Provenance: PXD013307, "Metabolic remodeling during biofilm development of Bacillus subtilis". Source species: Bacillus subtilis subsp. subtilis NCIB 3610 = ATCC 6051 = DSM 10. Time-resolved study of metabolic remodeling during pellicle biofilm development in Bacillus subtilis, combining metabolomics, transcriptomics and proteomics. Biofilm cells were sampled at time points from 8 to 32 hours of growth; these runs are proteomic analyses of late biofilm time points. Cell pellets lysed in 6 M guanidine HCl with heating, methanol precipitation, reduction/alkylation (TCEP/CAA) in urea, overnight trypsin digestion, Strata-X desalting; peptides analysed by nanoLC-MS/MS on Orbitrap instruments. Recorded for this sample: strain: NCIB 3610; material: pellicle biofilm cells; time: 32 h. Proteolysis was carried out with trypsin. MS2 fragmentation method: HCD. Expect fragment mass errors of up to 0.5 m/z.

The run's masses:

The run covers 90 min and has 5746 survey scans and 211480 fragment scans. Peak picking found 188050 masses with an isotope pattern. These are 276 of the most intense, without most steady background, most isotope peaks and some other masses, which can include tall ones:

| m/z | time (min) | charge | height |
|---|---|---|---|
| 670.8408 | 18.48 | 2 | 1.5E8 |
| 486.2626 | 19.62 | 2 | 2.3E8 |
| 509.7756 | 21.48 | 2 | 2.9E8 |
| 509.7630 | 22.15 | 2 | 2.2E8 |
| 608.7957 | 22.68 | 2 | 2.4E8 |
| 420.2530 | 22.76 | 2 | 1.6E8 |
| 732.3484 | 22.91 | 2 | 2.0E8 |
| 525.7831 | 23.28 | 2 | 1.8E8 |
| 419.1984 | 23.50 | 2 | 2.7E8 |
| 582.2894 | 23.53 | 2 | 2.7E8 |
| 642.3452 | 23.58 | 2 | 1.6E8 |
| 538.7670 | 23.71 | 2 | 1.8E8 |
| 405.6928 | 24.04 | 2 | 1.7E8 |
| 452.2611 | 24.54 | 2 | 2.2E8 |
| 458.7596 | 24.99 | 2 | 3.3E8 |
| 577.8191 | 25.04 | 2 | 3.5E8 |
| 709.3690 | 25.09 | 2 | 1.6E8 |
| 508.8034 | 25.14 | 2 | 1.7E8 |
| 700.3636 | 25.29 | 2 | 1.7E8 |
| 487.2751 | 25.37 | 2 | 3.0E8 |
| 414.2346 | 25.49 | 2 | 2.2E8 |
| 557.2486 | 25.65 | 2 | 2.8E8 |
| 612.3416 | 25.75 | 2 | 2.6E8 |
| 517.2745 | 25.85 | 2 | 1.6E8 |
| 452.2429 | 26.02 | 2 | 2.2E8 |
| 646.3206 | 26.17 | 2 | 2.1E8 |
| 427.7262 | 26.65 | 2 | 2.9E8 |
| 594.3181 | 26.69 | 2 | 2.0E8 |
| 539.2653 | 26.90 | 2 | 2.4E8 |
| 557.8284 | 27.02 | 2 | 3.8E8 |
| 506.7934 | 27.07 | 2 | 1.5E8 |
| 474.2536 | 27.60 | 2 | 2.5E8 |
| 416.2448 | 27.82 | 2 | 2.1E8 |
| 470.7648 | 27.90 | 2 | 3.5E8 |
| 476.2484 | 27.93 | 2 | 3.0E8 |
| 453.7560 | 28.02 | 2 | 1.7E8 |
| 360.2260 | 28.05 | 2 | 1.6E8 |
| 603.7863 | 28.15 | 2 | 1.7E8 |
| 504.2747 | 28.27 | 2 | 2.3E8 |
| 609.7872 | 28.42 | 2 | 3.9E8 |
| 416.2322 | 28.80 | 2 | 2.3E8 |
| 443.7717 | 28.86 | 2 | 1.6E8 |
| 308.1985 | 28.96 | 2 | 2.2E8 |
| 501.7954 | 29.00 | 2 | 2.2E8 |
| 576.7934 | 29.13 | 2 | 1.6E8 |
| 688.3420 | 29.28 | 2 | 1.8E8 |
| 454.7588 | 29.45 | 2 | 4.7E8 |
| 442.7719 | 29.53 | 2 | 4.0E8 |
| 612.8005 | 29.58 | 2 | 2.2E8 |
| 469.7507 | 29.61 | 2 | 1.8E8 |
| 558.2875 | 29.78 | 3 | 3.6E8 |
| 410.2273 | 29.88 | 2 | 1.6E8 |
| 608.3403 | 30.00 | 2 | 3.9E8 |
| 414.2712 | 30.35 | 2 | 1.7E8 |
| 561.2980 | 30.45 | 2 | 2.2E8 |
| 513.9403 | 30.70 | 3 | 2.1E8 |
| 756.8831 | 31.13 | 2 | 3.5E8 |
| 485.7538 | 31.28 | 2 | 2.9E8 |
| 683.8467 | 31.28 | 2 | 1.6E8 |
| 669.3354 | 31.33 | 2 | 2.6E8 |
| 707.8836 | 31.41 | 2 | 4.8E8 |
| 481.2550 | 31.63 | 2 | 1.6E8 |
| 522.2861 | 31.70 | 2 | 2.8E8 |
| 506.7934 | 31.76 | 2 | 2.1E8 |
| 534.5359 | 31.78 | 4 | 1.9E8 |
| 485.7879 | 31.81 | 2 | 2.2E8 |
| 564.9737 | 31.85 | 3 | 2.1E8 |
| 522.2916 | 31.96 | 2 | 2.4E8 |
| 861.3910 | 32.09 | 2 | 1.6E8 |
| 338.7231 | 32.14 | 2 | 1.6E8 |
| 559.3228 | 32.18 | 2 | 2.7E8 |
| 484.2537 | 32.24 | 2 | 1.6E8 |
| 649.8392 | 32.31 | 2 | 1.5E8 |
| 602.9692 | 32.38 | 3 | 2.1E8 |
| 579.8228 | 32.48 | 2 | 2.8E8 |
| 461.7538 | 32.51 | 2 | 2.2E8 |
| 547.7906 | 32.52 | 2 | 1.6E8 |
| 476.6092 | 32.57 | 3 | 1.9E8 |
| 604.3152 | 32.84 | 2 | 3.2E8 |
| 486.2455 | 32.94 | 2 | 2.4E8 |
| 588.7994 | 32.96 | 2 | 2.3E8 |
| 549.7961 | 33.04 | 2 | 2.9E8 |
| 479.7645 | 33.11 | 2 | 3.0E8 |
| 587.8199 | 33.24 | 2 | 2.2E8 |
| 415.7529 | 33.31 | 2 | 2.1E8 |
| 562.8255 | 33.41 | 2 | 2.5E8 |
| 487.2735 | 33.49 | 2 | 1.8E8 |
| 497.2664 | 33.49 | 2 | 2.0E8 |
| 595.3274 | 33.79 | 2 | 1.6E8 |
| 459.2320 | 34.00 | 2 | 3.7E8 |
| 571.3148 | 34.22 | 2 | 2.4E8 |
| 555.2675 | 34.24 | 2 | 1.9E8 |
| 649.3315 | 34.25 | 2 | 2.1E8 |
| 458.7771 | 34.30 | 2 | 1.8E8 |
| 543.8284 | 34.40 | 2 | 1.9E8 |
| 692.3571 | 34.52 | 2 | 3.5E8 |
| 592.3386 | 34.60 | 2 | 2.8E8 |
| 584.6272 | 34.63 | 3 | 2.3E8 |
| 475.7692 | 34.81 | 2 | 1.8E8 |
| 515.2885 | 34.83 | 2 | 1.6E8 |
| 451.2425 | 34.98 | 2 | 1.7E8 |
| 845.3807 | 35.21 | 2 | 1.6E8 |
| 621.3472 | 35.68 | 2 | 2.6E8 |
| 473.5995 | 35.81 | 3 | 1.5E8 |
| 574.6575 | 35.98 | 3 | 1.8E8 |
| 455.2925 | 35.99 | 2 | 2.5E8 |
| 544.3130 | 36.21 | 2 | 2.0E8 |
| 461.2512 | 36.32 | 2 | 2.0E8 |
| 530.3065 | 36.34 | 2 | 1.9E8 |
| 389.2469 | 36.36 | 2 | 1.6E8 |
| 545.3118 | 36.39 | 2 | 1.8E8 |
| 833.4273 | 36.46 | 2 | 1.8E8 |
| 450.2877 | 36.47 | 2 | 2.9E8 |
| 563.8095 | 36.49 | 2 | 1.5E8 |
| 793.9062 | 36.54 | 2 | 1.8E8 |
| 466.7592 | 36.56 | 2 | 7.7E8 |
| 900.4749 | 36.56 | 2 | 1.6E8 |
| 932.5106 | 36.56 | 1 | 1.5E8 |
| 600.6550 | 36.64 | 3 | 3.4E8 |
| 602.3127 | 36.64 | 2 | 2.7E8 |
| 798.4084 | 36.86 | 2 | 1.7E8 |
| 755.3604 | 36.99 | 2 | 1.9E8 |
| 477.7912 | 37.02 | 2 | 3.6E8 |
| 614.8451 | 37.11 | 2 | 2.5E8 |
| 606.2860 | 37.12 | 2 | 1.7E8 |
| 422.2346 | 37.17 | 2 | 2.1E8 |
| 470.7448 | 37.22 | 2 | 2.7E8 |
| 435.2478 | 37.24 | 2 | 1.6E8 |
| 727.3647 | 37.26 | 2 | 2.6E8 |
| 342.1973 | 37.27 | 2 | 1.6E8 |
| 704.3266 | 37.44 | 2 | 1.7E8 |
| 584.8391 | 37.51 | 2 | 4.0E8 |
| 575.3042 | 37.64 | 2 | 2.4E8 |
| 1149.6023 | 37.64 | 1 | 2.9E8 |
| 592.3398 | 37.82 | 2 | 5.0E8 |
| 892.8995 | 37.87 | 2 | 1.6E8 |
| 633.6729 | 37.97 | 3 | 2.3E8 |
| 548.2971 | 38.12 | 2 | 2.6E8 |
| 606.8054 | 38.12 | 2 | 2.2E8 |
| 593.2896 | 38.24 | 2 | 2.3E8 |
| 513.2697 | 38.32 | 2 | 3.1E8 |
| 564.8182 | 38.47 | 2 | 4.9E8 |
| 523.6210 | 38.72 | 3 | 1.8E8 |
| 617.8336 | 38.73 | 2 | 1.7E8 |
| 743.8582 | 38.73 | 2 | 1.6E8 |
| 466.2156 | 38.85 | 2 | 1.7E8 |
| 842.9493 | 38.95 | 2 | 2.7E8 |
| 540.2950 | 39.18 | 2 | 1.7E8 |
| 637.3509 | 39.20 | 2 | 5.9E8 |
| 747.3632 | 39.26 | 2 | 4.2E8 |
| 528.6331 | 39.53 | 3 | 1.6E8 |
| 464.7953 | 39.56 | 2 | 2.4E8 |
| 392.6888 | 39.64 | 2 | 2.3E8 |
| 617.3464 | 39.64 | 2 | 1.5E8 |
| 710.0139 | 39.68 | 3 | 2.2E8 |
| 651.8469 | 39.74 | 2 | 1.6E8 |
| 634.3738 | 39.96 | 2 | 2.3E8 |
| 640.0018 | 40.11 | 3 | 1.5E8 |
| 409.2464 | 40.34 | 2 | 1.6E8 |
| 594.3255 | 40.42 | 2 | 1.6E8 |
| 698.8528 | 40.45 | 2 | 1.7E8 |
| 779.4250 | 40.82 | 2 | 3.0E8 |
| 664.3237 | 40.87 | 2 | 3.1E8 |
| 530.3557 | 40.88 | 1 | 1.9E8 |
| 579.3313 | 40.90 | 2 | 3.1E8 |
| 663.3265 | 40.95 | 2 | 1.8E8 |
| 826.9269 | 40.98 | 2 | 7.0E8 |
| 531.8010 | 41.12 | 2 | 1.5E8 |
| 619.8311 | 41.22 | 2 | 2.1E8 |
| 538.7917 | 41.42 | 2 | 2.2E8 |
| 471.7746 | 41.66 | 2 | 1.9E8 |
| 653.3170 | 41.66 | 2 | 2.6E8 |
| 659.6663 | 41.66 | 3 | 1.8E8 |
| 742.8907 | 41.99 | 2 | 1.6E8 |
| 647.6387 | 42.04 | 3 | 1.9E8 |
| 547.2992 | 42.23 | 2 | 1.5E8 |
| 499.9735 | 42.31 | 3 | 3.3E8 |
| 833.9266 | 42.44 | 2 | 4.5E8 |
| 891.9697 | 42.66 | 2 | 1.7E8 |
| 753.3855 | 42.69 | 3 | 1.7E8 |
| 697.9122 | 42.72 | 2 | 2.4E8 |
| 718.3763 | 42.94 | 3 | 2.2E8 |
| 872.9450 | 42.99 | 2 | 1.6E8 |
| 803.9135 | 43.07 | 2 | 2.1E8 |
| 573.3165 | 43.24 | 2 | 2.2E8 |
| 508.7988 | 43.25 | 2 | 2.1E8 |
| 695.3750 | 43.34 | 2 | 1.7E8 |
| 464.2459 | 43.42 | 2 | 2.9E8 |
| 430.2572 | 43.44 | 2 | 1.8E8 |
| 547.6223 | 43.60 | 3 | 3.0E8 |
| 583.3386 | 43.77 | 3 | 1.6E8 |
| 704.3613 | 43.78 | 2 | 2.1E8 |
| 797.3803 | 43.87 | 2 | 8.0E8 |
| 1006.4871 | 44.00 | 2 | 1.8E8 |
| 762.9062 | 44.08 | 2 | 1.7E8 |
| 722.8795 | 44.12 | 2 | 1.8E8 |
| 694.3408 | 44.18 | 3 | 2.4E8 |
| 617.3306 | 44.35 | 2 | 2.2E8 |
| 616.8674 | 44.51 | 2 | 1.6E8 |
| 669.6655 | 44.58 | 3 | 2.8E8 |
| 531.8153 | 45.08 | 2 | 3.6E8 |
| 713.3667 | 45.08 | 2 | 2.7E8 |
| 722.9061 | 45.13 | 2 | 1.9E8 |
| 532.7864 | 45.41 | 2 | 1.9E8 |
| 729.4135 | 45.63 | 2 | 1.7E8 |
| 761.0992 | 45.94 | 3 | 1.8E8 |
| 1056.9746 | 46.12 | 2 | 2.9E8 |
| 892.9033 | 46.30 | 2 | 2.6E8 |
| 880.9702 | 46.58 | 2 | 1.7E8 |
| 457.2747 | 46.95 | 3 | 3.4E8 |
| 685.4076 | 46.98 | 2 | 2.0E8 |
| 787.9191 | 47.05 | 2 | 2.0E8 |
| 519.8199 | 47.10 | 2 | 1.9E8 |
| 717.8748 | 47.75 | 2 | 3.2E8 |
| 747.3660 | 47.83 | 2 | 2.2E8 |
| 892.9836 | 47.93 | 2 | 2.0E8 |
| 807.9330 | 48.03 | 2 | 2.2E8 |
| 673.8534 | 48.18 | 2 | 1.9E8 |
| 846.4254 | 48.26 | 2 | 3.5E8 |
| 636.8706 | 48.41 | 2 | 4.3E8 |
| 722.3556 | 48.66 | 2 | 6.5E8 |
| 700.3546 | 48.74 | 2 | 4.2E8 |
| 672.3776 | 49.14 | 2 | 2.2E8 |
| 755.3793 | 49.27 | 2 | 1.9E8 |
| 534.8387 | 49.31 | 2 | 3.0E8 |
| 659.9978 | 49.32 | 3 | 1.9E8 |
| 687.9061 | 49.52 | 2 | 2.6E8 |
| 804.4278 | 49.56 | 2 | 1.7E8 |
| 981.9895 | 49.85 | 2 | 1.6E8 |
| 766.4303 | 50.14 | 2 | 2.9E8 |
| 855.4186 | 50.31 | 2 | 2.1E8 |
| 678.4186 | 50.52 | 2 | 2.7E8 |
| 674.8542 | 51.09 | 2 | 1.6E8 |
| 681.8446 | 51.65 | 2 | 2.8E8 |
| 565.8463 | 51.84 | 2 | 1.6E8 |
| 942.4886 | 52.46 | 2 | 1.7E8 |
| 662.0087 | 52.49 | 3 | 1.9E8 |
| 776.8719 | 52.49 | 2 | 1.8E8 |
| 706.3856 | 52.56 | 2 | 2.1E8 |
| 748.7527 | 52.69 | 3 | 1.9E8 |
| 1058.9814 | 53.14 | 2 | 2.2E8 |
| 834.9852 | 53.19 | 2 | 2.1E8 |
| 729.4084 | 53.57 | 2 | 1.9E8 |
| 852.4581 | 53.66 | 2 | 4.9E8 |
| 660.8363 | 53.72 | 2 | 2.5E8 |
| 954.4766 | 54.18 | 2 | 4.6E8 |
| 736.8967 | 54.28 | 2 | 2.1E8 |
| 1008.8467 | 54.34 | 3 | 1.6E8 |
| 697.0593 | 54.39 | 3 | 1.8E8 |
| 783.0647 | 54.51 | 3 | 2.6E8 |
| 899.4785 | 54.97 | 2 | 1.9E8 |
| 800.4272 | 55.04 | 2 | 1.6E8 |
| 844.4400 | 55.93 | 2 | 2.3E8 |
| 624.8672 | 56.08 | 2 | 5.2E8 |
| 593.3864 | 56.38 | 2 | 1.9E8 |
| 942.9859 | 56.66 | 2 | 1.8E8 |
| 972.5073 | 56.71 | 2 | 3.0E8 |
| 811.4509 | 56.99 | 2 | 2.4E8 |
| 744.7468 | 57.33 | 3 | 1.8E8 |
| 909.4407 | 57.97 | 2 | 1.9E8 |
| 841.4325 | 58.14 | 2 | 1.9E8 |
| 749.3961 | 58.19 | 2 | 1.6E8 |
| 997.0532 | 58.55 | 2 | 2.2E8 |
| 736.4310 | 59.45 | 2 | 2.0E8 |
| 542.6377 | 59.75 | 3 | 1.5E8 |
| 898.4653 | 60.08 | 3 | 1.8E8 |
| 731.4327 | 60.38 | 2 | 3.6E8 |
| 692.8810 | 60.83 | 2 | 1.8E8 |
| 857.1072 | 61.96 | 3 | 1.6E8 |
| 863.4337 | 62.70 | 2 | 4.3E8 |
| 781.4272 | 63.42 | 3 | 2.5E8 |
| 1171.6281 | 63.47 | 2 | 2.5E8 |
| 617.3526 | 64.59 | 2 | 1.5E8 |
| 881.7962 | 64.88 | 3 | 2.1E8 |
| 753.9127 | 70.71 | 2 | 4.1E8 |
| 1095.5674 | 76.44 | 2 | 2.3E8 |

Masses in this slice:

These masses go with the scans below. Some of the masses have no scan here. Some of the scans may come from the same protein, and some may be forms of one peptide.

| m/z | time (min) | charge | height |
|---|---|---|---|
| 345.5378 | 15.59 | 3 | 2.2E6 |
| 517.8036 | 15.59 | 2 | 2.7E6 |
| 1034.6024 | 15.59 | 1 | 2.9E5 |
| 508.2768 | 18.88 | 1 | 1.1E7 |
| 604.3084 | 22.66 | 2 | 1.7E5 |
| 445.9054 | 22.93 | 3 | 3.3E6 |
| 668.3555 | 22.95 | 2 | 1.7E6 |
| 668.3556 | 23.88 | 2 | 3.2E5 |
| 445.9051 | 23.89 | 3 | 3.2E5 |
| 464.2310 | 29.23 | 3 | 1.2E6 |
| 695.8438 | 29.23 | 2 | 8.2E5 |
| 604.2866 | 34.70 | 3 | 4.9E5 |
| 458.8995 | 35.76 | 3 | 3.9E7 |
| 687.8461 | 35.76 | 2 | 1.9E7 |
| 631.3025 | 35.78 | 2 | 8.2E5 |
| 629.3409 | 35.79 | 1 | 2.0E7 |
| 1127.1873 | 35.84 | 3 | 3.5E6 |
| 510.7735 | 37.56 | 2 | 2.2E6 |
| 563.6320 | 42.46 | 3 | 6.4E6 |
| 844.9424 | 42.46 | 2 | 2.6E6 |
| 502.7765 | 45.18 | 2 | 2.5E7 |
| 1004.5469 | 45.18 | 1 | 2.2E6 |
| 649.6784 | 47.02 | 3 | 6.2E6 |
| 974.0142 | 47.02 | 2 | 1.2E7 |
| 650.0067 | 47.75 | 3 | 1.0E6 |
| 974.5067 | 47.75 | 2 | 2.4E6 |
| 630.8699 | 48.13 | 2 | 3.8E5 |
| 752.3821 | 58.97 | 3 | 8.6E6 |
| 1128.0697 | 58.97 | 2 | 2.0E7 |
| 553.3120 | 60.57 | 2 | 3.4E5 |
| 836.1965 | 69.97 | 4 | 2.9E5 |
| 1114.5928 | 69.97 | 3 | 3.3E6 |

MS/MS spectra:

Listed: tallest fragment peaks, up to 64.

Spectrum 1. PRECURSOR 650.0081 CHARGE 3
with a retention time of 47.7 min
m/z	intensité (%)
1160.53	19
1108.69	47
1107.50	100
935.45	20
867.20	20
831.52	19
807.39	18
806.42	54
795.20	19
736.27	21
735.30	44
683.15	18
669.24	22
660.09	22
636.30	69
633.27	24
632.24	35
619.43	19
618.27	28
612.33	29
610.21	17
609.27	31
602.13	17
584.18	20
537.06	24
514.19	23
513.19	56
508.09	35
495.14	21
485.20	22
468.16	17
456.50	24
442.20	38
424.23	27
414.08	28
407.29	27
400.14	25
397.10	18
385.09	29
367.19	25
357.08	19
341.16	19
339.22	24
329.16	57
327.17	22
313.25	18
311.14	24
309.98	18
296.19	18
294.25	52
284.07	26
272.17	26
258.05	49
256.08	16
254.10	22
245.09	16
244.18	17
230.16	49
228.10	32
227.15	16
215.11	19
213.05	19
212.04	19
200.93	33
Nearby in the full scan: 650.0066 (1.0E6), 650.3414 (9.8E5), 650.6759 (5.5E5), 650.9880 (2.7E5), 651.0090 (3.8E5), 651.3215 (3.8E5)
Peak assignments:
mz,ion
230.16,a3
258.05,b3
294.25,y2
311.14,b4-H2O
329.16,b4
407.29,y3
424.23,b5-H2O
442.20,b5
485.20,a6
495.14,b6-H2O
508.09,y4
513.19,b6
514.19,b6 iso1
612.33,b7
618.27,y11(2+) or y5-H2O
636.30,y5
735.30,y6
736.27,y6 iso1
806.42,y7
807.39,y7 iso1
935.45,y8
Peptide: GAEALAVTENGEAVQTIFK (0.99)
Protein: Uncharacterized aromatic compound monooxygenase YhjG (yhjG, O07561) (or a close relative)

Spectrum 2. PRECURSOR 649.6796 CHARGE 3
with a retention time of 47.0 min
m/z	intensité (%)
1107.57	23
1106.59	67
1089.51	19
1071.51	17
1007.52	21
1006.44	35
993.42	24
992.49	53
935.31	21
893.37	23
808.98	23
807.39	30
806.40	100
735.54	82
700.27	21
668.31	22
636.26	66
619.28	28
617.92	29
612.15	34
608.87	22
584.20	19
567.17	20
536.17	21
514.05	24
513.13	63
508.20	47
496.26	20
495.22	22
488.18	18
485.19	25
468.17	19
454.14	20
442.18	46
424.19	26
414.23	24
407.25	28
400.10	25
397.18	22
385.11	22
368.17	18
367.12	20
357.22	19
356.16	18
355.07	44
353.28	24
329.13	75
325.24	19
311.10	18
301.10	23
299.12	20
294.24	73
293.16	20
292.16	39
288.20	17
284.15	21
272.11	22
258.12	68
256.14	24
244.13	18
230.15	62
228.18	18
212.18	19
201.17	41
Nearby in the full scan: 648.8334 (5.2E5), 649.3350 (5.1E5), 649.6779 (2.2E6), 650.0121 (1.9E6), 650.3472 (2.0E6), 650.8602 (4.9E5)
Peak assignments:
mz,ion
230.15,a3
258.12,b3
294.24,y2
311.10,b4-H2O
329.13,b4
407.25,y3
414.23,a5
424.19,b5-H2O
442.18,b5
468.17,y8(2+)
495.22,b6-H2O
508.20,y4
513.13,b6
514.05,b6 iso1
612.15,b7
617.92,y11(2+)
619.28,y5-NH3
636.26,y5
668.31,y12(2+)
735.54,y6
806.40,y7
807.39,y7 iso1
935.31,y8
992.49,y9
993.42,y9 iso1
1106.59,y10
1107.57,y10 iso1
Peptide: GAEALAVTQNGEAVQTIFK (0.99)
Protein: Uncharacterized aromatic compound monooxygenase YhjG (yhjG, O07561)

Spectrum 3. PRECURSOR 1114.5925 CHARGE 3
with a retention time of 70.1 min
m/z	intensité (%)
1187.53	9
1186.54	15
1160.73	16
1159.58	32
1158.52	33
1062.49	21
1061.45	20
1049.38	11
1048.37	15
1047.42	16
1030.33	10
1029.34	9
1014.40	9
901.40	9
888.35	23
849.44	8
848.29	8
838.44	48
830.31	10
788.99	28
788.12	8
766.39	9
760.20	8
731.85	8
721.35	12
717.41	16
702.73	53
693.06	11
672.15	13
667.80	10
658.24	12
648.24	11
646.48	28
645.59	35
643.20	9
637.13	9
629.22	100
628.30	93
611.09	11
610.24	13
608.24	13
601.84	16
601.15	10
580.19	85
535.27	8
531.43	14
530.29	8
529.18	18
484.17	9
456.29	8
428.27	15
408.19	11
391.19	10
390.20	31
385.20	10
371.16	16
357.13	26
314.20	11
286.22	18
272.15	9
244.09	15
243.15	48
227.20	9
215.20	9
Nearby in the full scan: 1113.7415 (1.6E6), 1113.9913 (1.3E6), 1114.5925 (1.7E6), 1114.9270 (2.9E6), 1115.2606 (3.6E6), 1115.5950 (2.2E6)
Peak assignments:
mz,ion
215.20,a2
243.15,b2
390.20,b3
391.19,b3 iso1
408.19,y3
531.43,y10(2+)
580.19,y11(2+)
608.24,y5
628.30,y12(2+)
721.35,y6
760.20,b7
1047.42,b10
1061.45,y10
1062.49,y21(2+)
1158.52,y11
Peptide: IEFPGTDSTVTAALGDVVLLSPPPSGVLSLC[+57.0215]TK (0.90)
Protein: Uncharacterized aromatic compound monooxygenase YhjG (yhjG, O07561)

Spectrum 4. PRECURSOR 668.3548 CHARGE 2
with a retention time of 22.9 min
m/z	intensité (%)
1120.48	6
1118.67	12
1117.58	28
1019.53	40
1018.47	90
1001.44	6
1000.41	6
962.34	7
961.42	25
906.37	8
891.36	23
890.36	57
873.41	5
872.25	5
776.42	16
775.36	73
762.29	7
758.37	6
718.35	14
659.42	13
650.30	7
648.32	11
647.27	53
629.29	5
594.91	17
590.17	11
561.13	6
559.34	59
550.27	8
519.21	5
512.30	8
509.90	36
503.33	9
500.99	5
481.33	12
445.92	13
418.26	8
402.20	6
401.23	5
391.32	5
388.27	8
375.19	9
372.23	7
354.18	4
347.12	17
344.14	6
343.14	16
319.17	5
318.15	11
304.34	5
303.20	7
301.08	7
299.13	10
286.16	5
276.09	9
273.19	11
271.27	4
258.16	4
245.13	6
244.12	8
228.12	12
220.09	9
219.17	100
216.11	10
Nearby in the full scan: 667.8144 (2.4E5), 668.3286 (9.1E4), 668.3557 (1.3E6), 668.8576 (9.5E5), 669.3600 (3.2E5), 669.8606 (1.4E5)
Peak assignments:
mz,ion
219.17,b2
286.16,y2-NH3
301.08,b3-NH3
303.20,y2
318.15,b3
347.12,a4
375.19,b4
388.27,y8(2+)
402.20,y3
418.26,a5
445.92,y9(2+)
481.33,y10(2+)
503.33,y4
509.90,y11(2+)
550.27,y12-H2O(2+)
559.34,y12(2+)
561.13,b6
590.17,y5 or a7
594.91,y13(2+)
629.29,y6-H2O
647.27,y6
648.32,y6 iso1
659.42,prec-H2O(2+)
718.35,y7
758.37,y8-NH3
775.36,y8
776.42,y8 iso1
873.41,y9-NH3
890.36,y9
891.36,y9 iso1
906.37,a11
961.42,y10
962.34,y10 iso1
1000.41,y11-H2O
1018.47,y11
1019.53,y11 iso1
1117.58,y12
1118.67,y12 iso1
Peptide: FAVGADGAGSTVRK (0.99)
Protein: Uncharacterized aromatic compound monooxygenase YhjG (yhjG, O07561)

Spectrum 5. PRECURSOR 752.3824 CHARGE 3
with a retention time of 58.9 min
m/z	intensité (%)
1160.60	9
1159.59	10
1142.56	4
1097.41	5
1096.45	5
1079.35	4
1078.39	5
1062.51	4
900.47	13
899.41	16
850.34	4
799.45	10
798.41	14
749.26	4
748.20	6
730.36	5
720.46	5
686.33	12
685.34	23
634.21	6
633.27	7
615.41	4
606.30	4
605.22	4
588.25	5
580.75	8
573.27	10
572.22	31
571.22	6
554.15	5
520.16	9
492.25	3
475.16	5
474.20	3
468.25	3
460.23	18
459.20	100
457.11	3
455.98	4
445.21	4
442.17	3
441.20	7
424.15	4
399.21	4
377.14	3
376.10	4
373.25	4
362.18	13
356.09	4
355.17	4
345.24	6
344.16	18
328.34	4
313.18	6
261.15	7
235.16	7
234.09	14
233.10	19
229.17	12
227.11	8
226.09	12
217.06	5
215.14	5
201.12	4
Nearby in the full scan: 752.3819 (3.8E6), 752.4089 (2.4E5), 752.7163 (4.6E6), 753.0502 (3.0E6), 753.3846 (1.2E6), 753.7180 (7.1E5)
Peak assignments:
mz,ion
201.12,a2
217.06,y2-NH3
229.17,b2
234.09,y2
344.16,y3-H2O
362.18,y3
376.10,b3
441.20,y4-H2O
445.21,b4-H2O
459.20,y4
460.23,y4 iso1
520.16,b5
572.22,y5
573.27,y5 iso1
605.22,a6
633.27,b6
685.34,y6
686.33,y6 iso1
730.36,b7-H2O
748.20,b7
798.41,y7
899.41,y8
1062.51,y9
1078.39,b10-H2O
1079.35,b10-H2O iso1
1096.45,b10
1097.41,b10 iso1
1142.56,y10-NH3
1159.59,y10
Peptide: LDFSGLDTSC[+57.0215]PYTLLLPQSK (0.99)
Protein: Uncharacterized aromatic compound monooxygenase YhjG (yhjG, O07561)

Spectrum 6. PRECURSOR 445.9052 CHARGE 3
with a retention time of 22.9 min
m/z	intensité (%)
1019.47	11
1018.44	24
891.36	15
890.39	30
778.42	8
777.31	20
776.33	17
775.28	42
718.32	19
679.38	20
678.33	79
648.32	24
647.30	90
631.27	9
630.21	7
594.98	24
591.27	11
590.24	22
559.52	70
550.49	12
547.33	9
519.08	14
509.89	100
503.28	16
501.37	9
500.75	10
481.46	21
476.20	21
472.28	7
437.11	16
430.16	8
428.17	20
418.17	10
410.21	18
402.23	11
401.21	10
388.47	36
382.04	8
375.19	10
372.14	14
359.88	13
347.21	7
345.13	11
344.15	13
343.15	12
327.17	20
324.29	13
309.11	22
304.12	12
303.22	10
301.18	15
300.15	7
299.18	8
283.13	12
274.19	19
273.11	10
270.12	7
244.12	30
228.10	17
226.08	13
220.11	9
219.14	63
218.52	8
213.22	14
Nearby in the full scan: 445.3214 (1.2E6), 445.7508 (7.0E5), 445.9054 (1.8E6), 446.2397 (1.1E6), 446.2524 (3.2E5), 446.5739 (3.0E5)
The same neutral mass as scan 4, in a different charge state and at about the same time. Shared peaks include that scan's y8, y8(2+), y9, y10(2+), y11, y11(2+), y12(2+) and y13(2+).
Peak assignments:
mz,ion
219.14,b2
303.22,y2
324.29,y6(2+)
347.21,a4
359.88,y7(2+)
375.19,b4
388.47,y8(2+)
402.23,y3
418.17,a5
428.17,b5-H2O
472.28,y10-H2O(2+)
481.46,y10(2+)
503.28,y4
509.89,y11(2+)
559.52,y12(2+)
590.24,y5
591.27,y5 iso1
594.98,y13(2+)
630.21,y6-NH3
647.30,y6
648.32,y6 iso1
718.32,y7
775.28,y8
776.33,y8 iso1
890.39,y9
891.36,y9 iso1
1018.44,y11
1019.47,y11 iso1
Peptide: FAVGADGAGSTVRK (0.99)
Protein: Uncharacterized aromatic compound monooxygenase YhjG (yhjG, O07561)

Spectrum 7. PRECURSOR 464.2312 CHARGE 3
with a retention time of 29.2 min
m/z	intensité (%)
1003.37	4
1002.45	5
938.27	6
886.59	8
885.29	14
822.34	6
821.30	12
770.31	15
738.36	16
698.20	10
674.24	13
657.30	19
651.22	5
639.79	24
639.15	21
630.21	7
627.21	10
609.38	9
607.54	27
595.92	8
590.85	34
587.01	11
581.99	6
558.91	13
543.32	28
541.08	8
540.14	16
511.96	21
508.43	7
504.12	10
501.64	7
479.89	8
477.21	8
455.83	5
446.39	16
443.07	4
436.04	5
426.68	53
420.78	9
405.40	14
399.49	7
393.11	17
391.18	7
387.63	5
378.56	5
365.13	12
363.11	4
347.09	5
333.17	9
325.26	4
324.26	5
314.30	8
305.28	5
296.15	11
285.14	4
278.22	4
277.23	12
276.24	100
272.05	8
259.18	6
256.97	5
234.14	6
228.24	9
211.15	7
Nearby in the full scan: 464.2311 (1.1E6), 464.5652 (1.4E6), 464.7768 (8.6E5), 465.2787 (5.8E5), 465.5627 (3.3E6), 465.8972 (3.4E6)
Peak assignments:
mz,ion
211.15,b2
259.18,y2-NH3
276.24,y2
391.18,y3
426.68,y11(3+)
443.07,y7(2+)
504.12,y4
511.96,y8(2+)
540.14,y9(2+)
590.85,y10(2+)
639.79,y11(2+)
651.22,y5
738.36,y6
885.29,y7
Peptide: IPTGHFSM[+15.9949]LDTR (0.99)
Protein: Uncharacterized aromatic compound monooxygenase YhjG (yhjG, O07561)

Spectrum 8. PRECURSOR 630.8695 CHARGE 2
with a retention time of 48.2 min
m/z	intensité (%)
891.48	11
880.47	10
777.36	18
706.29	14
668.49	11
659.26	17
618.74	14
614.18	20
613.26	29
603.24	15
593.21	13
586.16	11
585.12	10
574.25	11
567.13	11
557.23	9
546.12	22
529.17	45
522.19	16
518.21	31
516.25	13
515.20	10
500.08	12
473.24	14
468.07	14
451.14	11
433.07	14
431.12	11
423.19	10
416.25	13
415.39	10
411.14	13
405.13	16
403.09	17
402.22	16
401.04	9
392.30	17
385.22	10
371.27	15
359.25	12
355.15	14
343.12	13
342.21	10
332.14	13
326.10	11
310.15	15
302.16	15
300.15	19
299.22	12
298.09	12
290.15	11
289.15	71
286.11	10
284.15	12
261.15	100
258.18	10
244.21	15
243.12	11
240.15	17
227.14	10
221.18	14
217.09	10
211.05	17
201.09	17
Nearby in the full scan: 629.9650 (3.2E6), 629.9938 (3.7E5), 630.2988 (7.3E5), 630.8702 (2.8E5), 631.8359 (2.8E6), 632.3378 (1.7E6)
Peak assignments:
mz,ion
201.09,b2
300.15,b3
359.25,y3
371.27,b4
522.19,y4
593.21,y5
706.29,y6
777.36,y7
Peptide: SIVAIALAYPSR (0.90)
Protein: Epoxyqueuosine reductase (queG, P97030)

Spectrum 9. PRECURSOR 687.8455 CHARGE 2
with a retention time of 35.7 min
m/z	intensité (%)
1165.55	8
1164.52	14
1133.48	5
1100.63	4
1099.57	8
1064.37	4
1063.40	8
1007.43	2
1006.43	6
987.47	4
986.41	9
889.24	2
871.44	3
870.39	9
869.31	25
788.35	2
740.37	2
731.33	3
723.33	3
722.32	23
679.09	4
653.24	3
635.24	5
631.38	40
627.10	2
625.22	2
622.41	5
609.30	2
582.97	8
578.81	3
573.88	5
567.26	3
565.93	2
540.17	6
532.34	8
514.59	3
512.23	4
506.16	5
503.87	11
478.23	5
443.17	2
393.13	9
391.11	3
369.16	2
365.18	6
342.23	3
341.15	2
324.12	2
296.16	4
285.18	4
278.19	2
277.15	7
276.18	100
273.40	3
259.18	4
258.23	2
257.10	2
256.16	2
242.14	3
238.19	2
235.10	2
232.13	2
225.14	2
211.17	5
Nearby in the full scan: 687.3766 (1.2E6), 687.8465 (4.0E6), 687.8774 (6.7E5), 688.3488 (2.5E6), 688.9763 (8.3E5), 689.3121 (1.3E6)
Against scan 7, this peptide measures about 16.00 Da lighter. The peaks in common include that scan's b2, y2 and y3. Moved by the same mass, divided by the ion's charge: scan 7's y6 to 722.32, y7 to 869.31, y8(2+) to 503.87, y9(2+) to 532.34, y10(2+) to 582.97.
Peak assignments:
mz,ion
211.17,b2
259.18,y2-NH3
276.18,y2
341.15,a4
369.16,b4
391.11,y3
478.23,a5
503.87,y8(2+)
506.16,b5
532.34,y9(2+)
582.97,y10(2+)
631.38,y11(2+)
653.24,b6
722.32,y6
723.33,y6 iso1
740.37,b7
869.31,y7
870.39,y7 iso1
1006.43,y8
1007.43,y8 iso1
1063.40,y9
1064.37,y9 iso1
1099.57,b10
1100.63,b10 iso1
1164.52,y10
1165.55,y10 iso1
Peptide: IPTGHFSMLDTR (0.99)
Protein: Uncharacterized aromatic compound monooxygenase YhjG (yhjG, O07561)

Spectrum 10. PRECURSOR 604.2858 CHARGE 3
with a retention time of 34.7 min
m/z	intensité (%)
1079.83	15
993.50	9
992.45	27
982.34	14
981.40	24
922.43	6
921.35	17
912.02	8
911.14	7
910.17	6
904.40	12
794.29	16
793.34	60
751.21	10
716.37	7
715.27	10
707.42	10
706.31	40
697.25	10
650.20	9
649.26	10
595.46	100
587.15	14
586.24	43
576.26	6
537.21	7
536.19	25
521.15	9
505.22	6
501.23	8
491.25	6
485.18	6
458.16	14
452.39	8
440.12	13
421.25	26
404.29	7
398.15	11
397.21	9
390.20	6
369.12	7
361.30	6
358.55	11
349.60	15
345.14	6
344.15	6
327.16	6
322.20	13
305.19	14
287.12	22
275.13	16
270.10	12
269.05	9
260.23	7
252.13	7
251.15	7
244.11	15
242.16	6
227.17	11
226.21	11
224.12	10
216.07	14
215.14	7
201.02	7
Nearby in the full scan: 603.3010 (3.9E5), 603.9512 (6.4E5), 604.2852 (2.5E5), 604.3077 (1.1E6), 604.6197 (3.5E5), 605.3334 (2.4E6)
Peak assignments: none made
Peptide: unknown

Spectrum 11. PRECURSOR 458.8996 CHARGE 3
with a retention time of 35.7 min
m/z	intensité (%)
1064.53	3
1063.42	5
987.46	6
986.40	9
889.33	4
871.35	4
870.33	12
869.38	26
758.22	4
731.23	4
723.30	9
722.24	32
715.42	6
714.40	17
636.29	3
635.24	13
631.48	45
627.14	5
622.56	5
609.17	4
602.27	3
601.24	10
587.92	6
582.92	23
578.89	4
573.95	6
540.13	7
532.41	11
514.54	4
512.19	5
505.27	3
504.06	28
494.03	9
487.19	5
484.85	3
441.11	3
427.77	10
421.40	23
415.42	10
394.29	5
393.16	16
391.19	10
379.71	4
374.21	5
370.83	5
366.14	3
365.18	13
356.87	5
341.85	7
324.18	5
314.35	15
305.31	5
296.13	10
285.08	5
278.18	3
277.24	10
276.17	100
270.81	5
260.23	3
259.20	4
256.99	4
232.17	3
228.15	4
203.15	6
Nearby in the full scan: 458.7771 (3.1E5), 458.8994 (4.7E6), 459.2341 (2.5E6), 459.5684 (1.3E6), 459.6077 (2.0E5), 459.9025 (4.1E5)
Same neutral mass as scan 9, at another charge and at about the same time. Recurring here: that scan's y2, y3, y6, y7, y9, y9(2+), y10(2+) and y11(2+).
Peak assignments:
mz,ion
276.17,y2
370.83,b7(2+)
391.19,y3
421.40,y11(3+)
487.19,y4-NH3
504.06,y4 or y8(2+)
532.41,y9(2+)
582.92,y10(2+)
601.24,b11(2+)
631.48,y11(2+)
635.24,y5
636.29,y5 iso1
722.24,y6
723.30,y6 iso1
869.38,y7
870.33,y7 iso1
1063.42,y9
1064.53,y9 iso1
Peptide: IPTGHFSMLDTR (0.99)
Protein: Uncharacterized aromatic compound monooxygenase YhjG (yhjG, O07561)

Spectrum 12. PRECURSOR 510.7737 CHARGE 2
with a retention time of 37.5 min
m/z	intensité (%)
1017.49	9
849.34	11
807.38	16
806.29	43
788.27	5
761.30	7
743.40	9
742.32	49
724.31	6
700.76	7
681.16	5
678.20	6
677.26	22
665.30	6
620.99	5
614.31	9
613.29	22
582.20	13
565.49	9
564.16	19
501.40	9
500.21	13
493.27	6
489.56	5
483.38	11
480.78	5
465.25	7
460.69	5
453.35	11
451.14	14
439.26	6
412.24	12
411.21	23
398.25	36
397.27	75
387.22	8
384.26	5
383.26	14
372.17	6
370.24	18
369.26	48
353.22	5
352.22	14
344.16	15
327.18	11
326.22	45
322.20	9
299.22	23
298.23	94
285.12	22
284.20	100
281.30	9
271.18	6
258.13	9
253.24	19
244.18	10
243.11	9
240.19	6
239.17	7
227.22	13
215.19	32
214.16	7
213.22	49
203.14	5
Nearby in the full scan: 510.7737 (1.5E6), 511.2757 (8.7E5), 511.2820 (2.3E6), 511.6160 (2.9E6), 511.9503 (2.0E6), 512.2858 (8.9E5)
Peak assignments:
mz,ion
215.19,b2
322.20,y2
344.16,b3
439.26,b4-H2O
451.14,y3
564.16,y4
677.26,y5
678.20,y5 iso1
788.27,y6-H2O
806.29,y6
807.38,y6 iso1
Peptide: TLELLEM[+15.9949]R (0.99)
Protein: Uncharacterized aromatic compound monooxygenase YhjG (yhjG, O07561)

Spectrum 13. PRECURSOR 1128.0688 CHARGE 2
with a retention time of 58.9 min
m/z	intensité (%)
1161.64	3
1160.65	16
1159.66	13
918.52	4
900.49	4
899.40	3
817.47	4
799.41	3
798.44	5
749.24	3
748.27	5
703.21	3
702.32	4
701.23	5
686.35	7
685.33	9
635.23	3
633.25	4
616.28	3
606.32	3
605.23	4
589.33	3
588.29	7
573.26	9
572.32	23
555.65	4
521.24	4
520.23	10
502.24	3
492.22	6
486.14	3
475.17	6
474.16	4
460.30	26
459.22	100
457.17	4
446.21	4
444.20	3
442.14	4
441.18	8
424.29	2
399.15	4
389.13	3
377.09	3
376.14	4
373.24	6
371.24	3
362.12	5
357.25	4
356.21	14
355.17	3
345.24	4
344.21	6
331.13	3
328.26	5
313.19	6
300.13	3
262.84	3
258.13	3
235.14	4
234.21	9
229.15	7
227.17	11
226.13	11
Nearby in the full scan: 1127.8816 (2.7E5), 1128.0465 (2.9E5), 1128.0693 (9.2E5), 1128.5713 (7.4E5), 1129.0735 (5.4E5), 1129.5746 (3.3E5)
Same neutral mass as scan 5, at another charge and at about the same time. Recurring here: scan 5's b7, y2, y3, y4, y5, y6, y7 and y10.
Peak assignments:
mz,ion
229.15,b2
234.21,y2
344.21,y3-H2O
362.12,y3
376.14,b3
441.18,y4-H2O
459.22,y4
460.30,y4 iso1
492.22,a5
502.24,b5-H2O
520.23,b5
521.24,b5 iso1
572.32,y5
573.26,y5 iso1
605.23,a6
633.25,b6
685.33,y6
748.27,b7
798.44,y7
799.41,y7 iso1
918.52,b9-H2O
1159.66,y10
Peptide: LDFSGLDTSC[+57.0215]PYTLLLPQSK (0.99)
Protein: Uncharacterized aromatic compound monooxygenase YhjG (yhjG, O07561)

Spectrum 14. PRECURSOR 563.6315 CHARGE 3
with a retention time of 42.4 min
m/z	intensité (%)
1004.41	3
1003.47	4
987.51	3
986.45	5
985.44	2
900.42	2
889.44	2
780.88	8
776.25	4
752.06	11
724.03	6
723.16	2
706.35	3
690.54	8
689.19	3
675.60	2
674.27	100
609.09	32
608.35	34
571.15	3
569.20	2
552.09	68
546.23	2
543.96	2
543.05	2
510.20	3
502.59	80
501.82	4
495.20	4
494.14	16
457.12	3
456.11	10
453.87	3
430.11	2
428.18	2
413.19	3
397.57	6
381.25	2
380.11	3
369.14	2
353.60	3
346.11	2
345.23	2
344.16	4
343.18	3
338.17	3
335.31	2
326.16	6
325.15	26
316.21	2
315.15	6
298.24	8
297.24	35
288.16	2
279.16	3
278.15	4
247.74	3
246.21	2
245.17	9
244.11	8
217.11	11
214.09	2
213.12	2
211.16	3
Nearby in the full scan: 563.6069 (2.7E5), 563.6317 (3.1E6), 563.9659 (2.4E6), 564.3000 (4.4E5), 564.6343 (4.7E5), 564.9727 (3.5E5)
Peak assignments:
mz,ion
244.11,b3
325.15,b4-H2O
338.17,y2
343.18,b4
453.87,y7(2+)
456.11,b5-H2O
457.12,b5-H2O iso1
494.14,y3
495.20,y3 iso1
502.59,y8(2+)
552.09,y9(2+)
608.35,y10(2+)
609.09,y4
674.27,y11(2+)
706.35,y5
752.06,y13(2+)
780.88,y14(2+)
1003.47,y8
1004.41,y8 iso1
Peptide: EGGVMIVPLSPDRYR (0.99)
Protein: Uncharacterized aromatic compound monooxygenase YhjG (yhjG, O07561)

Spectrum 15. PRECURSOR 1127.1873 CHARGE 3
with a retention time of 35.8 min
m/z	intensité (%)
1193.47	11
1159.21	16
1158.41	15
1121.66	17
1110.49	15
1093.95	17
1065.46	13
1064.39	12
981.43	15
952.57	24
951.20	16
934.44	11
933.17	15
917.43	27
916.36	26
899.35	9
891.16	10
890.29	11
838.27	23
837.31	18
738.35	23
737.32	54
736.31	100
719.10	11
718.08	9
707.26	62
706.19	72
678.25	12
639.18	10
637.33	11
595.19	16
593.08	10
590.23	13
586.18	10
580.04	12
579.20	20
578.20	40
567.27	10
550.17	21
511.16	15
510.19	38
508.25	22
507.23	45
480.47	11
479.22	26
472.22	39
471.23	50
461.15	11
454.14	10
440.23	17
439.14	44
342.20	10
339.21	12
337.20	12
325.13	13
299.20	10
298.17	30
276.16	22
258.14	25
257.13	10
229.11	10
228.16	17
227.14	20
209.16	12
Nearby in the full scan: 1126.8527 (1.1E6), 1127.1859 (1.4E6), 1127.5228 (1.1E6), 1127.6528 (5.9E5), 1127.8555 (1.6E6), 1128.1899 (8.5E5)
Peak assignments:
mz,ion
276.16,y2
439.14,y3
440.23,y3 iso1
479.22,a6
507.23,b6
510.19,y4
511.16,y4 iso1
578.20,b7
579.20,b7 iso1
639.18,y5
678.25,a8
706.19,b8
736.31,y6
737.32,y6 iso1
837.31,y7
899.35,b17(2+) or b10-NH3
916.36,b10
934.44,y23(3+) or y8-NH3
1064.39,y9
1093.95,b20(2+)
1158.41,b21(2+)
1193.47,y10
Peptide: LGGAAHAQPIKLDYC[+57.0215]SNC[+57.0215]NDELNTPEAYEK picked at isotope +1 (0.90)
Protein: Glucose-6-phosphate 1-dehydrogenase (zwf, P54547)

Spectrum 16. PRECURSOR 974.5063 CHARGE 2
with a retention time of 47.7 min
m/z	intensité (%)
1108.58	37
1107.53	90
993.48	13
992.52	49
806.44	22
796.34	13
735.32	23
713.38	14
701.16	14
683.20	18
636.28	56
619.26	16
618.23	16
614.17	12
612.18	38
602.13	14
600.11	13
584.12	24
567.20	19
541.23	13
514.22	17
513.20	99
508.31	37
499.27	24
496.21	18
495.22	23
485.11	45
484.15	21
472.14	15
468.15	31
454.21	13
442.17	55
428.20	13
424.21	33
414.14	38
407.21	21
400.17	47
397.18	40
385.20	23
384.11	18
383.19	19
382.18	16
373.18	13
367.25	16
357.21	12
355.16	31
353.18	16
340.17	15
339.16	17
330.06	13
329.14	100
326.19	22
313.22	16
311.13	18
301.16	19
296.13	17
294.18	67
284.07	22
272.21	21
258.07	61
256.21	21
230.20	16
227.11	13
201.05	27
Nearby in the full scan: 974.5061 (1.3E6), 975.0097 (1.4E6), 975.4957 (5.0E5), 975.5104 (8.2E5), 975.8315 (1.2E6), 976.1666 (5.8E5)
Same neutral mass as scan 1, at another charge and at about the same time. Recurring here: that scan's b6, b7, y2, y3, y4, y5, y6 and y7.
Peak assignments:
mz,ion
258.07,b3
294.18,y2
301.16,a4
311.13,b4-H2O
329.14,b4
407.21,y3
424.21,b5-H2O
442.17,b5
495.22,b6-H2O
508.31,y4
513.20,b6
514.22,b6 iso1
612.18,b7
618.23,y11(2+) or y5-H2O
636.28,y5
713.38,b8
735.32,y6
806.44,y7
992.52,y9
993.48,y9 iso1
Peptide: GAEALAVTENGEAVQTIFK (0.99)
Protein: Uncharacterized aromatic compound monooxygenase YhjG (yhjG, O07561) (or a close relative)

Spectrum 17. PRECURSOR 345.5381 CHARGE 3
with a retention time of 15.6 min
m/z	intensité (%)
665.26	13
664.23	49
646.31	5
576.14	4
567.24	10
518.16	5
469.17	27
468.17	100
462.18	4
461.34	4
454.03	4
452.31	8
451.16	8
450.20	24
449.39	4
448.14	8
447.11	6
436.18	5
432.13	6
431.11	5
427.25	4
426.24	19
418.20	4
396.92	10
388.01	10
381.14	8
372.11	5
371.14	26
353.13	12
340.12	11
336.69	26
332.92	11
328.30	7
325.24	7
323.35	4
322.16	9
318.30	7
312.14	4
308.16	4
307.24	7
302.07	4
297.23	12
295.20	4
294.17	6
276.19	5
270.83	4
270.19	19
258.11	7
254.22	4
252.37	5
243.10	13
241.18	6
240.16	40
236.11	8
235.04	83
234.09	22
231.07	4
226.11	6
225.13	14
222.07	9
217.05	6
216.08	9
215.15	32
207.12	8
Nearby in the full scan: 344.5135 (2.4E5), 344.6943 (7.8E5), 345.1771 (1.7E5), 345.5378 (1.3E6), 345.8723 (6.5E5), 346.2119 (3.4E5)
Peak assignments:
mz,ion
215.15,a2
234.09,y2
235.04,y4(2+) or b4(2+)
243.10,b2
332.92,b6(2+) or y6(2+)
353.13,b3-H2O or y3-H2O
371.14,y3 or b3
396.92,y7(2+)
450.20,b4-H2O or y4-H2O
468.17,y4 or b4
567.24,y5 or b5
664.23,y6 or b6
Peptide: LEKPVPHSK (0.99)
Protein: Uncharacterized aromatic compound monooxygenase YhjG (yhjG, O07561)

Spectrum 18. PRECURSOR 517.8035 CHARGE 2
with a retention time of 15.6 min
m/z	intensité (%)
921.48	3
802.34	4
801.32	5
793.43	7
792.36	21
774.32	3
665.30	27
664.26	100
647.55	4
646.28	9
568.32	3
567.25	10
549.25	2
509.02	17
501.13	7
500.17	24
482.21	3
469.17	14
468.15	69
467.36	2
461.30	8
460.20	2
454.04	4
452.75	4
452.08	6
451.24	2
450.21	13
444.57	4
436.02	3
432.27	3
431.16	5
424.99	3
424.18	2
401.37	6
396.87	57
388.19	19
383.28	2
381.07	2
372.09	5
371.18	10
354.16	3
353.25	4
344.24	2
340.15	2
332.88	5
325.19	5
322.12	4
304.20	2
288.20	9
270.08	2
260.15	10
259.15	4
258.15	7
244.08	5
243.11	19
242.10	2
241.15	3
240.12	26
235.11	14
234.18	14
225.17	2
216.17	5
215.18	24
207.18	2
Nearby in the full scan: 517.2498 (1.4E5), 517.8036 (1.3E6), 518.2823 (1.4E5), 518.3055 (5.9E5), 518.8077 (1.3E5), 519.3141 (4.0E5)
Same neutral mass as scan 17, at another charge and at about the same time. Recurring here: that scan's b2, y2 and y7(2+).
Peak assignments:
mz,ion
215.18,a2
234.18,y2
235.11,y4(2+) or b4(2+)
243.11,b2
371.18,b3 or y3
396.87,y7(2+)
450.21,b4-H2O
468.15,y4
469.17,y4 iso1
509.02,prec-H2O(2+)
567.25,y5 or b5
646.28,b6-H2O or y6-H2O
664.26,y6
665.30,y6 iso1
774.32,y7-H2O
792.36,y7
793.43,y7 iso1
801.32,b7
921.48,y8
Peptide: LEKPVPHSK (0.99)
Protein: Uncharacterized aromatic compound monooxygenase YhjG (yhjG, O07561)

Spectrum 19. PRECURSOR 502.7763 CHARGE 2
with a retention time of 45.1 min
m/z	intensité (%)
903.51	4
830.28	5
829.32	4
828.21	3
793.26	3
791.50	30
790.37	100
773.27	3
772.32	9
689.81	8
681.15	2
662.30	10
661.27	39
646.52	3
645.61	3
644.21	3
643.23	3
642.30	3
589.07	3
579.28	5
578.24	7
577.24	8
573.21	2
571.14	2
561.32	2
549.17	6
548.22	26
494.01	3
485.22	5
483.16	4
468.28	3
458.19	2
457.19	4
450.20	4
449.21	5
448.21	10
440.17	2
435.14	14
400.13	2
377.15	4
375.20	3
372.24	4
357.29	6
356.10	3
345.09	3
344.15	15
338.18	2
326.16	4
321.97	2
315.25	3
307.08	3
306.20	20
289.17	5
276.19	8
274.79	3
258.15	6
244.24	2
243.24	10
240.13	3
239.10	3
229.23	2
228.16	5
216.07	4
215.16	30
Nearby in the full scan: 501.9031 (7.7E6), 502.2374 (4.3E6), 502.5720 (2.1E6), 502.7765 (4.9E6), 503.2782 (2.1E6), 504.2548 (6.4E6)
Relative to scan 12, the neutral mass is about 15.99 Da lighter. Shared peaks include that scan's b2 and b3. Shifted by that mass: scan 12's y2 to 306.20, y3 to 435.14, y4 to 548.22, y5 to 661.27, y6 to 790.37.
Peak assignments:
mz,ion
215.16,b2
289.17,y2-NH3
306.20,y2
326.16,b3-H2O
344.15,b3
435.14,y3
457.19,b4
548.22,y4
549.17,y4 iso1
661.27,y5
662.30,y5 iso1
772.32,y6-H2O
790.37,y6
791.50,y6 iso1
903.51,y7
Peptide: TLELLEMR (0.99)
Protein: Uncharacterized aromatic compound monooxygenase YhjG (yhjG, O07561)

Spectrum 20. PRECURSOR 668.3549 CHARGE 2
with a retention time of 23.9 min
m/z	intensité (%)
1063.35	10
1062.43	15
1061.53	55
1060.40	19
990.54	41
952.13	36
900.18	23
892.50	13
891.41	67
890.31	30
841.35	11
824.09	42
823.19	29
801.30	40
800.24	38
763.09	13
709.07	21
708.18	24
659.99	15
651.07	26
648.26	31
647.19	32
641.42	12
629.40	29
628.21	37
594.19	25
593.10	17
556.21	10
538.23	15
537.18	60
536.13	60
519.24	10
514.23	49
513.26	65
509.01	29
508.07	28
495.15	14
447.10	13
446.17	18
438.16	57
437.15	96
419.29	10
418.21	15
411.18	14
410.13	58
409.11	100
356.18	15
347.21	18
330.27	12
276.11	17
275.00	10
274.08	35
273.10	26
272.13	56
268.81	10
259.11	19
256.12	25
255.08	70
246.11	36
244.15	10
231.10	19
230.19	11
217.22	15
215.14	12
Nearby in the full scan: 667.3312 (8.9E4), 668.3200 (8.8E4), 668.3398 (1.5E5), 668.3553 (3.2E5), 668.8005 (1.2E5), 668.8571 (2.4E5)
Peak assignments:
mz,ion
259.11,b2-NH3
274.08,y2
276.11,b2
347.21,b3
409.11,b9(2+)
418.21,a4
446.17,b4
495.15,y11(2+)
519.24,y5
556.21,b6-H2O
647.19,y7
890.31,y10
1060.40,y12
Peptide: KFAVGADGAGSTVR (0.98)
Protein: Uncharacterized aromatic compound monooxygenase YhjG (yhjG, O07561)

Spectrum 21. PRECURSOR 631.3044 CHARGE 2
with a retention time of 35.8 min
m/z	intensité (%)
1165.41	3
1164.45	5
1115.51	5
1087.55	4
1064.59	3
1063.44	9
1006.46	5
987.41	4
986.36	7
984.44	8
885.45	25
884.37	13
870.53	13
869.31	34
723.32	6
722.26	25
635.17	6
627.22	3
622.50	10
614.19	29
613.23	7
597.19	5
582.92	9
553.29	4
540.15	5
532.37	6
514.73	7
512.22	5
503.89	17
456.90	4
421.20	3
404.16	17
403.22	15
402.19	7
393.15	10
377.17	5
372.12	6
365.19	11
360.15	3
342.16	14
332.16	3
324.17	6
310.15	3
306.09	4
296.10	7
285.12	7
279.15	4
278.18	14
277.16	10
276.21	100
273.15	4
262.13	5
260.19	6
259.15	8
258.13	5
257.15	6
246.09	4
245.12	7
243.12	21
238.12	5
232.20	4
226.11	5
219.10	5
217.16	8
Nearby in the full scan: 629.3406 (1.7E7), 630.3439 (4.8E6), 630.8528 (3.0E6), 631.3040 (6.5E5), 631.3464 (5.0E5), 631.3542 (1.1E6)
Compared with scan 9, the neutral mass is about 113.08 Da lighter. The two peak together, so the shorter may have broken off the longer in the ion source. The peaks in common include scan 9's y6, y7, y8, y8(2+), y9, y9(2+), y10 and y10(2+). Shifted by that mass: that scan's b5 to 393.15 (b4 here), b6 to 540.15 (b5 here), b7 to 627.22 (b6 here), b10 to 986.36 (b9 here).
Peak assignments:
mz,ion
238.12,b3-H2O
259.15,y2-NH3
276.21,y2
365.19,a4
393.15,b4
503.89,y8(2+)
512.22,a5
532.37,y9(2+)
540.15,b5
582.92,y10(2+)
622.50,prec-H2O(2+)
627.22,b6
635.17,y5
722.26,y6
723.32,y6 iso1
869.31,y7
986.36,b9
987.41,b9 iso1
1006.46,y8
1063.44,y9
1064.59,y9 iso1
1087.55,b10
1164.45,y10
1165.41,y10 iso1
Peptide: PTGHFSMLDTR (0.99)
Protein: Uncharacterized aromatic compound monooxygenase YhjG (yhjG, O07561)

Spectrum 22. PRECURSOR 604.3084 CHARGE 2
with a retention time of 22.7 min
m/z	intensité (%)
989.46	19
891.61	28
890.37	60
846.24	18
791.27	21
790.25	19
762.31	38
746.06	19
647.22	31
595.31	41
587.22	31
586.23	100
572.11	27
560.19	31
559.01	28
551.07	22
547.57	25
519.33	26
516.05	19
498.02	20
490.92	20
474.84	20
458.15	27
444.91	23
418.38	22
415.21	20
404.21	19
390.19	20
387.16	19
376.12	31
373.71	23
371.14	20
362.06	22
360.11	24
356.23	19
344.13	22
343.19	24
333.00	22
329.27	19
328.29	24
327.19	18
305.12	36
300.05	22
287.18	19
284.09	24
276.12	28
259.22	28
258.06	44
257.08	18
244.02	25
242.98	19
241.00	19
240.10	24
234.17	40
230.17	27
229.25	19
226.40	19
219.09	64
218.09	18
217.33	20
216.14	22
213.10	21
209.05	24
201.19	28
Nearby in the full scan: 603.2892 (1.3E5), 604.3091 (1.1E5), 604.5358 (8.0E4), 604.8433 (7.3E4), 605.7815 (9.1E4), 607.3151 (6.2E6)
Compared with scan 6, this peptide measures about 128.09 Da lighter. Shared peaks include that scan's b2. Moved by the same mass: that scan's y6 to 519.33 (y5 here), y8 to 647.22 (y7 here), y9 to 762.31 (y8 here), y11 to 890.37 (y10 here).
Peak assignments:
mz,ion
219.09,b2
257.08,y2-NH3
300.05,b3-H2O
519.33,y5
595.31,prec-H2O(2+)
647.22,y7
762.31,y8
890.37,y10
989.46,y11
Peptide: FAVGADGAGSTVR (0.99)
Protein: Uncharacterized aromatic compound monooxygenase YhjG (yhjG, O07561)

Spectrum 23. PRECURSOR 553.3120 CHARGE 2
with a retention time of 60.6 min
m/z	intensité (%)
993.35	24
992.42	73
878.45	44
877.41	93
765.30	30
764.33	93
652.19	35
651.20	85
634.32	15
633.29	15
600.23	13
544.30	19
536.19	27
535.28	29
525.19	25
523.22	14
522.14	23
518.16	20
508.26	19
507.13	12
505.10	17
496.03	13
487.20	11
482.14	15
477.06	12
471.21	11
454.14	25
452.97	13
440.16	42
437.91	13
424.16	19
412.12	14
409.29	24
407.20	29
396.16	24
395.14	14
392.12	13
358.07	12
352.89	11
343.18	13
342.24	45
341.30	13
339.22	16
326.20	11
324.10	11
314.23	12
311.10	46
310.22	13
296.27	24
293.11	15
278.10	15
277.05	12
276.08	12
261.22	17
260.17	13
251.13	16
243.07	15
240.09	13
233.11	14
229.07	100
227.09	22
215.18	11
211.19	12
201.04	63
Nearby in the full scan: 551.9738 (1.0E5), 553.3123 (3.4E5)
Peak assignments:
mz,ion
201.04,a2
229.07,b2
243.07,y2-NH3
260.17,y2
324.10,b3-H2O
326.20,y5(2+)
342.24,b3
407.20,y3
522.14,y4
544.30,prec-H2O(2+)
633.29,y5-H2O
651.20,y5
652.19,y5 iso1
764.33,y6
765.30,y6 iso1
877.41,y7
878.45,y7 iso1
992.42,y8
993.35,y8 iso1
Peptide: LDLLEDFLK (0.99)
Protein: Epoxyqueuosine reductase (queG, P97030)

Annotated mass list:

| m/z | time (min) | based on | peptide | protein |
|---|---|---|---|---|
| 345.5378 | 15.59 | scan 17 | LEKPVPHSK | yhjG |
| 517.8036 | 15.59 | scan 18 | LEKPVPHSK | yhjG |
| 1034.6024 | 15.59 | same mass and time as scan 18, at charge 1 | LEKPVPHSK | yhjG |
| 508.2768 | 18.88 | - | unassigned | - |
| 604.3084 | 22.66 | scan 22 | FAVGADGAGSTVR | yhjG |
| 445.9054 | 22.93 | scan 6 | FAVGADGAGSTVRK | yhjG |
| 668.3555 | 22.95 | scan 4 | FAVGADGAGSTVRK | yhjG |
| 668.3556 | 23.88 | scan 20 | KFAVGADGAGSTVR | yhjG |
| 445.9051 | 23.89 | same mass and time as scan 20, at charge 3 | KFAVGADGAGSTVR | yhjG |
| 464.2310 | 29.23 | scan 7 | IPTGHFSM[+15.9949]LDTR | yhjG |
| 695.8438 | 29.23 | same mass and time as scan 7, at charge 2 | IPTGHFSM[+15.9949]LDTR | yhjG |
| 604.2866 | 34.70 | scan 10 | unassigned | - |
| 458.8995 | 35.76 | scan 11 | IPTGHFSMLDTR | yhjG |
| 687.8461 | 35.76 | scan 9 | IPTGHFSMLDTR | yhjG |
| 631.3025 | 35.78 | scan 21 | PTGHFSMLDTR | yhjG |
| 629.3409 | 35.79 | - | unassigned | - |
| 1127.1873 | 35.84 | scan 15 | LGGAAHAQPIKLDYC[+57.0215]SNC[+57.0215]NDELNTPEAYEK picked at isotope +1 | zwf |
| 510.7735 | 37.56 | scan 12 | TLELLEM[+15.9949]R | yhjG |
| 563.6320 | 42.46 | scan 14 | EGGVMIVPLSPDRYR | yhjG |
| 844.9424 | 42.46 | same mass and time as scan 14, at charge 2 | EGGVMIVPLSPDRYR | yhjG |
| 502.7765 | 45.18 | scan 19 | TLELLEMR | yhjG |
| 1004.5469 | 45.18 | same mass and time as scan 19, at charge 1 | TLELLEMR | yhjG |
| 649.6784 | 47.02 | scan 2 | GAEALAVTQNGEAVQTIFK | yhjG |
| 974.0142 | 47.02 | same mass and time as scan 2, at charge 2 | GAEALAVTQNGEAVQTIFK | yhjG |
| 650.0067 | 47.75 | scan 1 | GAEALAVTENGEAVQTIFK | yhjG (or a close relative) |
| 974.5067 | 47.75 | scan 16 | GAEALAVTENGEAVQTIFK | yhjG (or a close relative) |
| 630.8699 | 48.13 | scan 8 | SIVAIALAYPSR | queG |
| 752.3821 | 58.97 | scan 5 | LDFSGLDTSC[+57.0215]PYTLLLPQSK | yhjG |
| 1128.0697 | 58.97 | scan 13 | LDFSGLDTSC[+57.0215]PYTLLLPQSK | yhjG |
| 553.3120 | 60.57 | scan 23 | LDLLEDFLK | queG |
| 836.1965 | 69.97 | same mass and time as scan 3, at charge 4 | IEFPGTDSTVTAALGDVVLLSPPPSGVLSLC[+57.0215]TK | yhjG |
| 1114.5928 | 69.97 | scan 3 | IEFPGTDSTVTAALGDVVLLSPPPSGVLSLC[+57.0215]TK | yhjG |

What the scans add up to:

- Scans 1, 2, 3, 4, 5, 6, 7, 9, 11, 12, 13, 14, 16, 17, 18, 19, 20, 21 and 22: 12 peptides of Uncharacterized aromatic compound monooxygenase YhjG (yhjG, O07561). These scans cover residues 36-44, 52-59, 72-103, 122-140, 152-166 and 170-217 of its 499 residues. 1 of the peptides could also come from a close relative.
- Scans 8 and 23: 2 peptides of Epoxyqueuosine reductase (queG, P97030). These scans cover residues 69-80 and 113-121 of its 386 residues.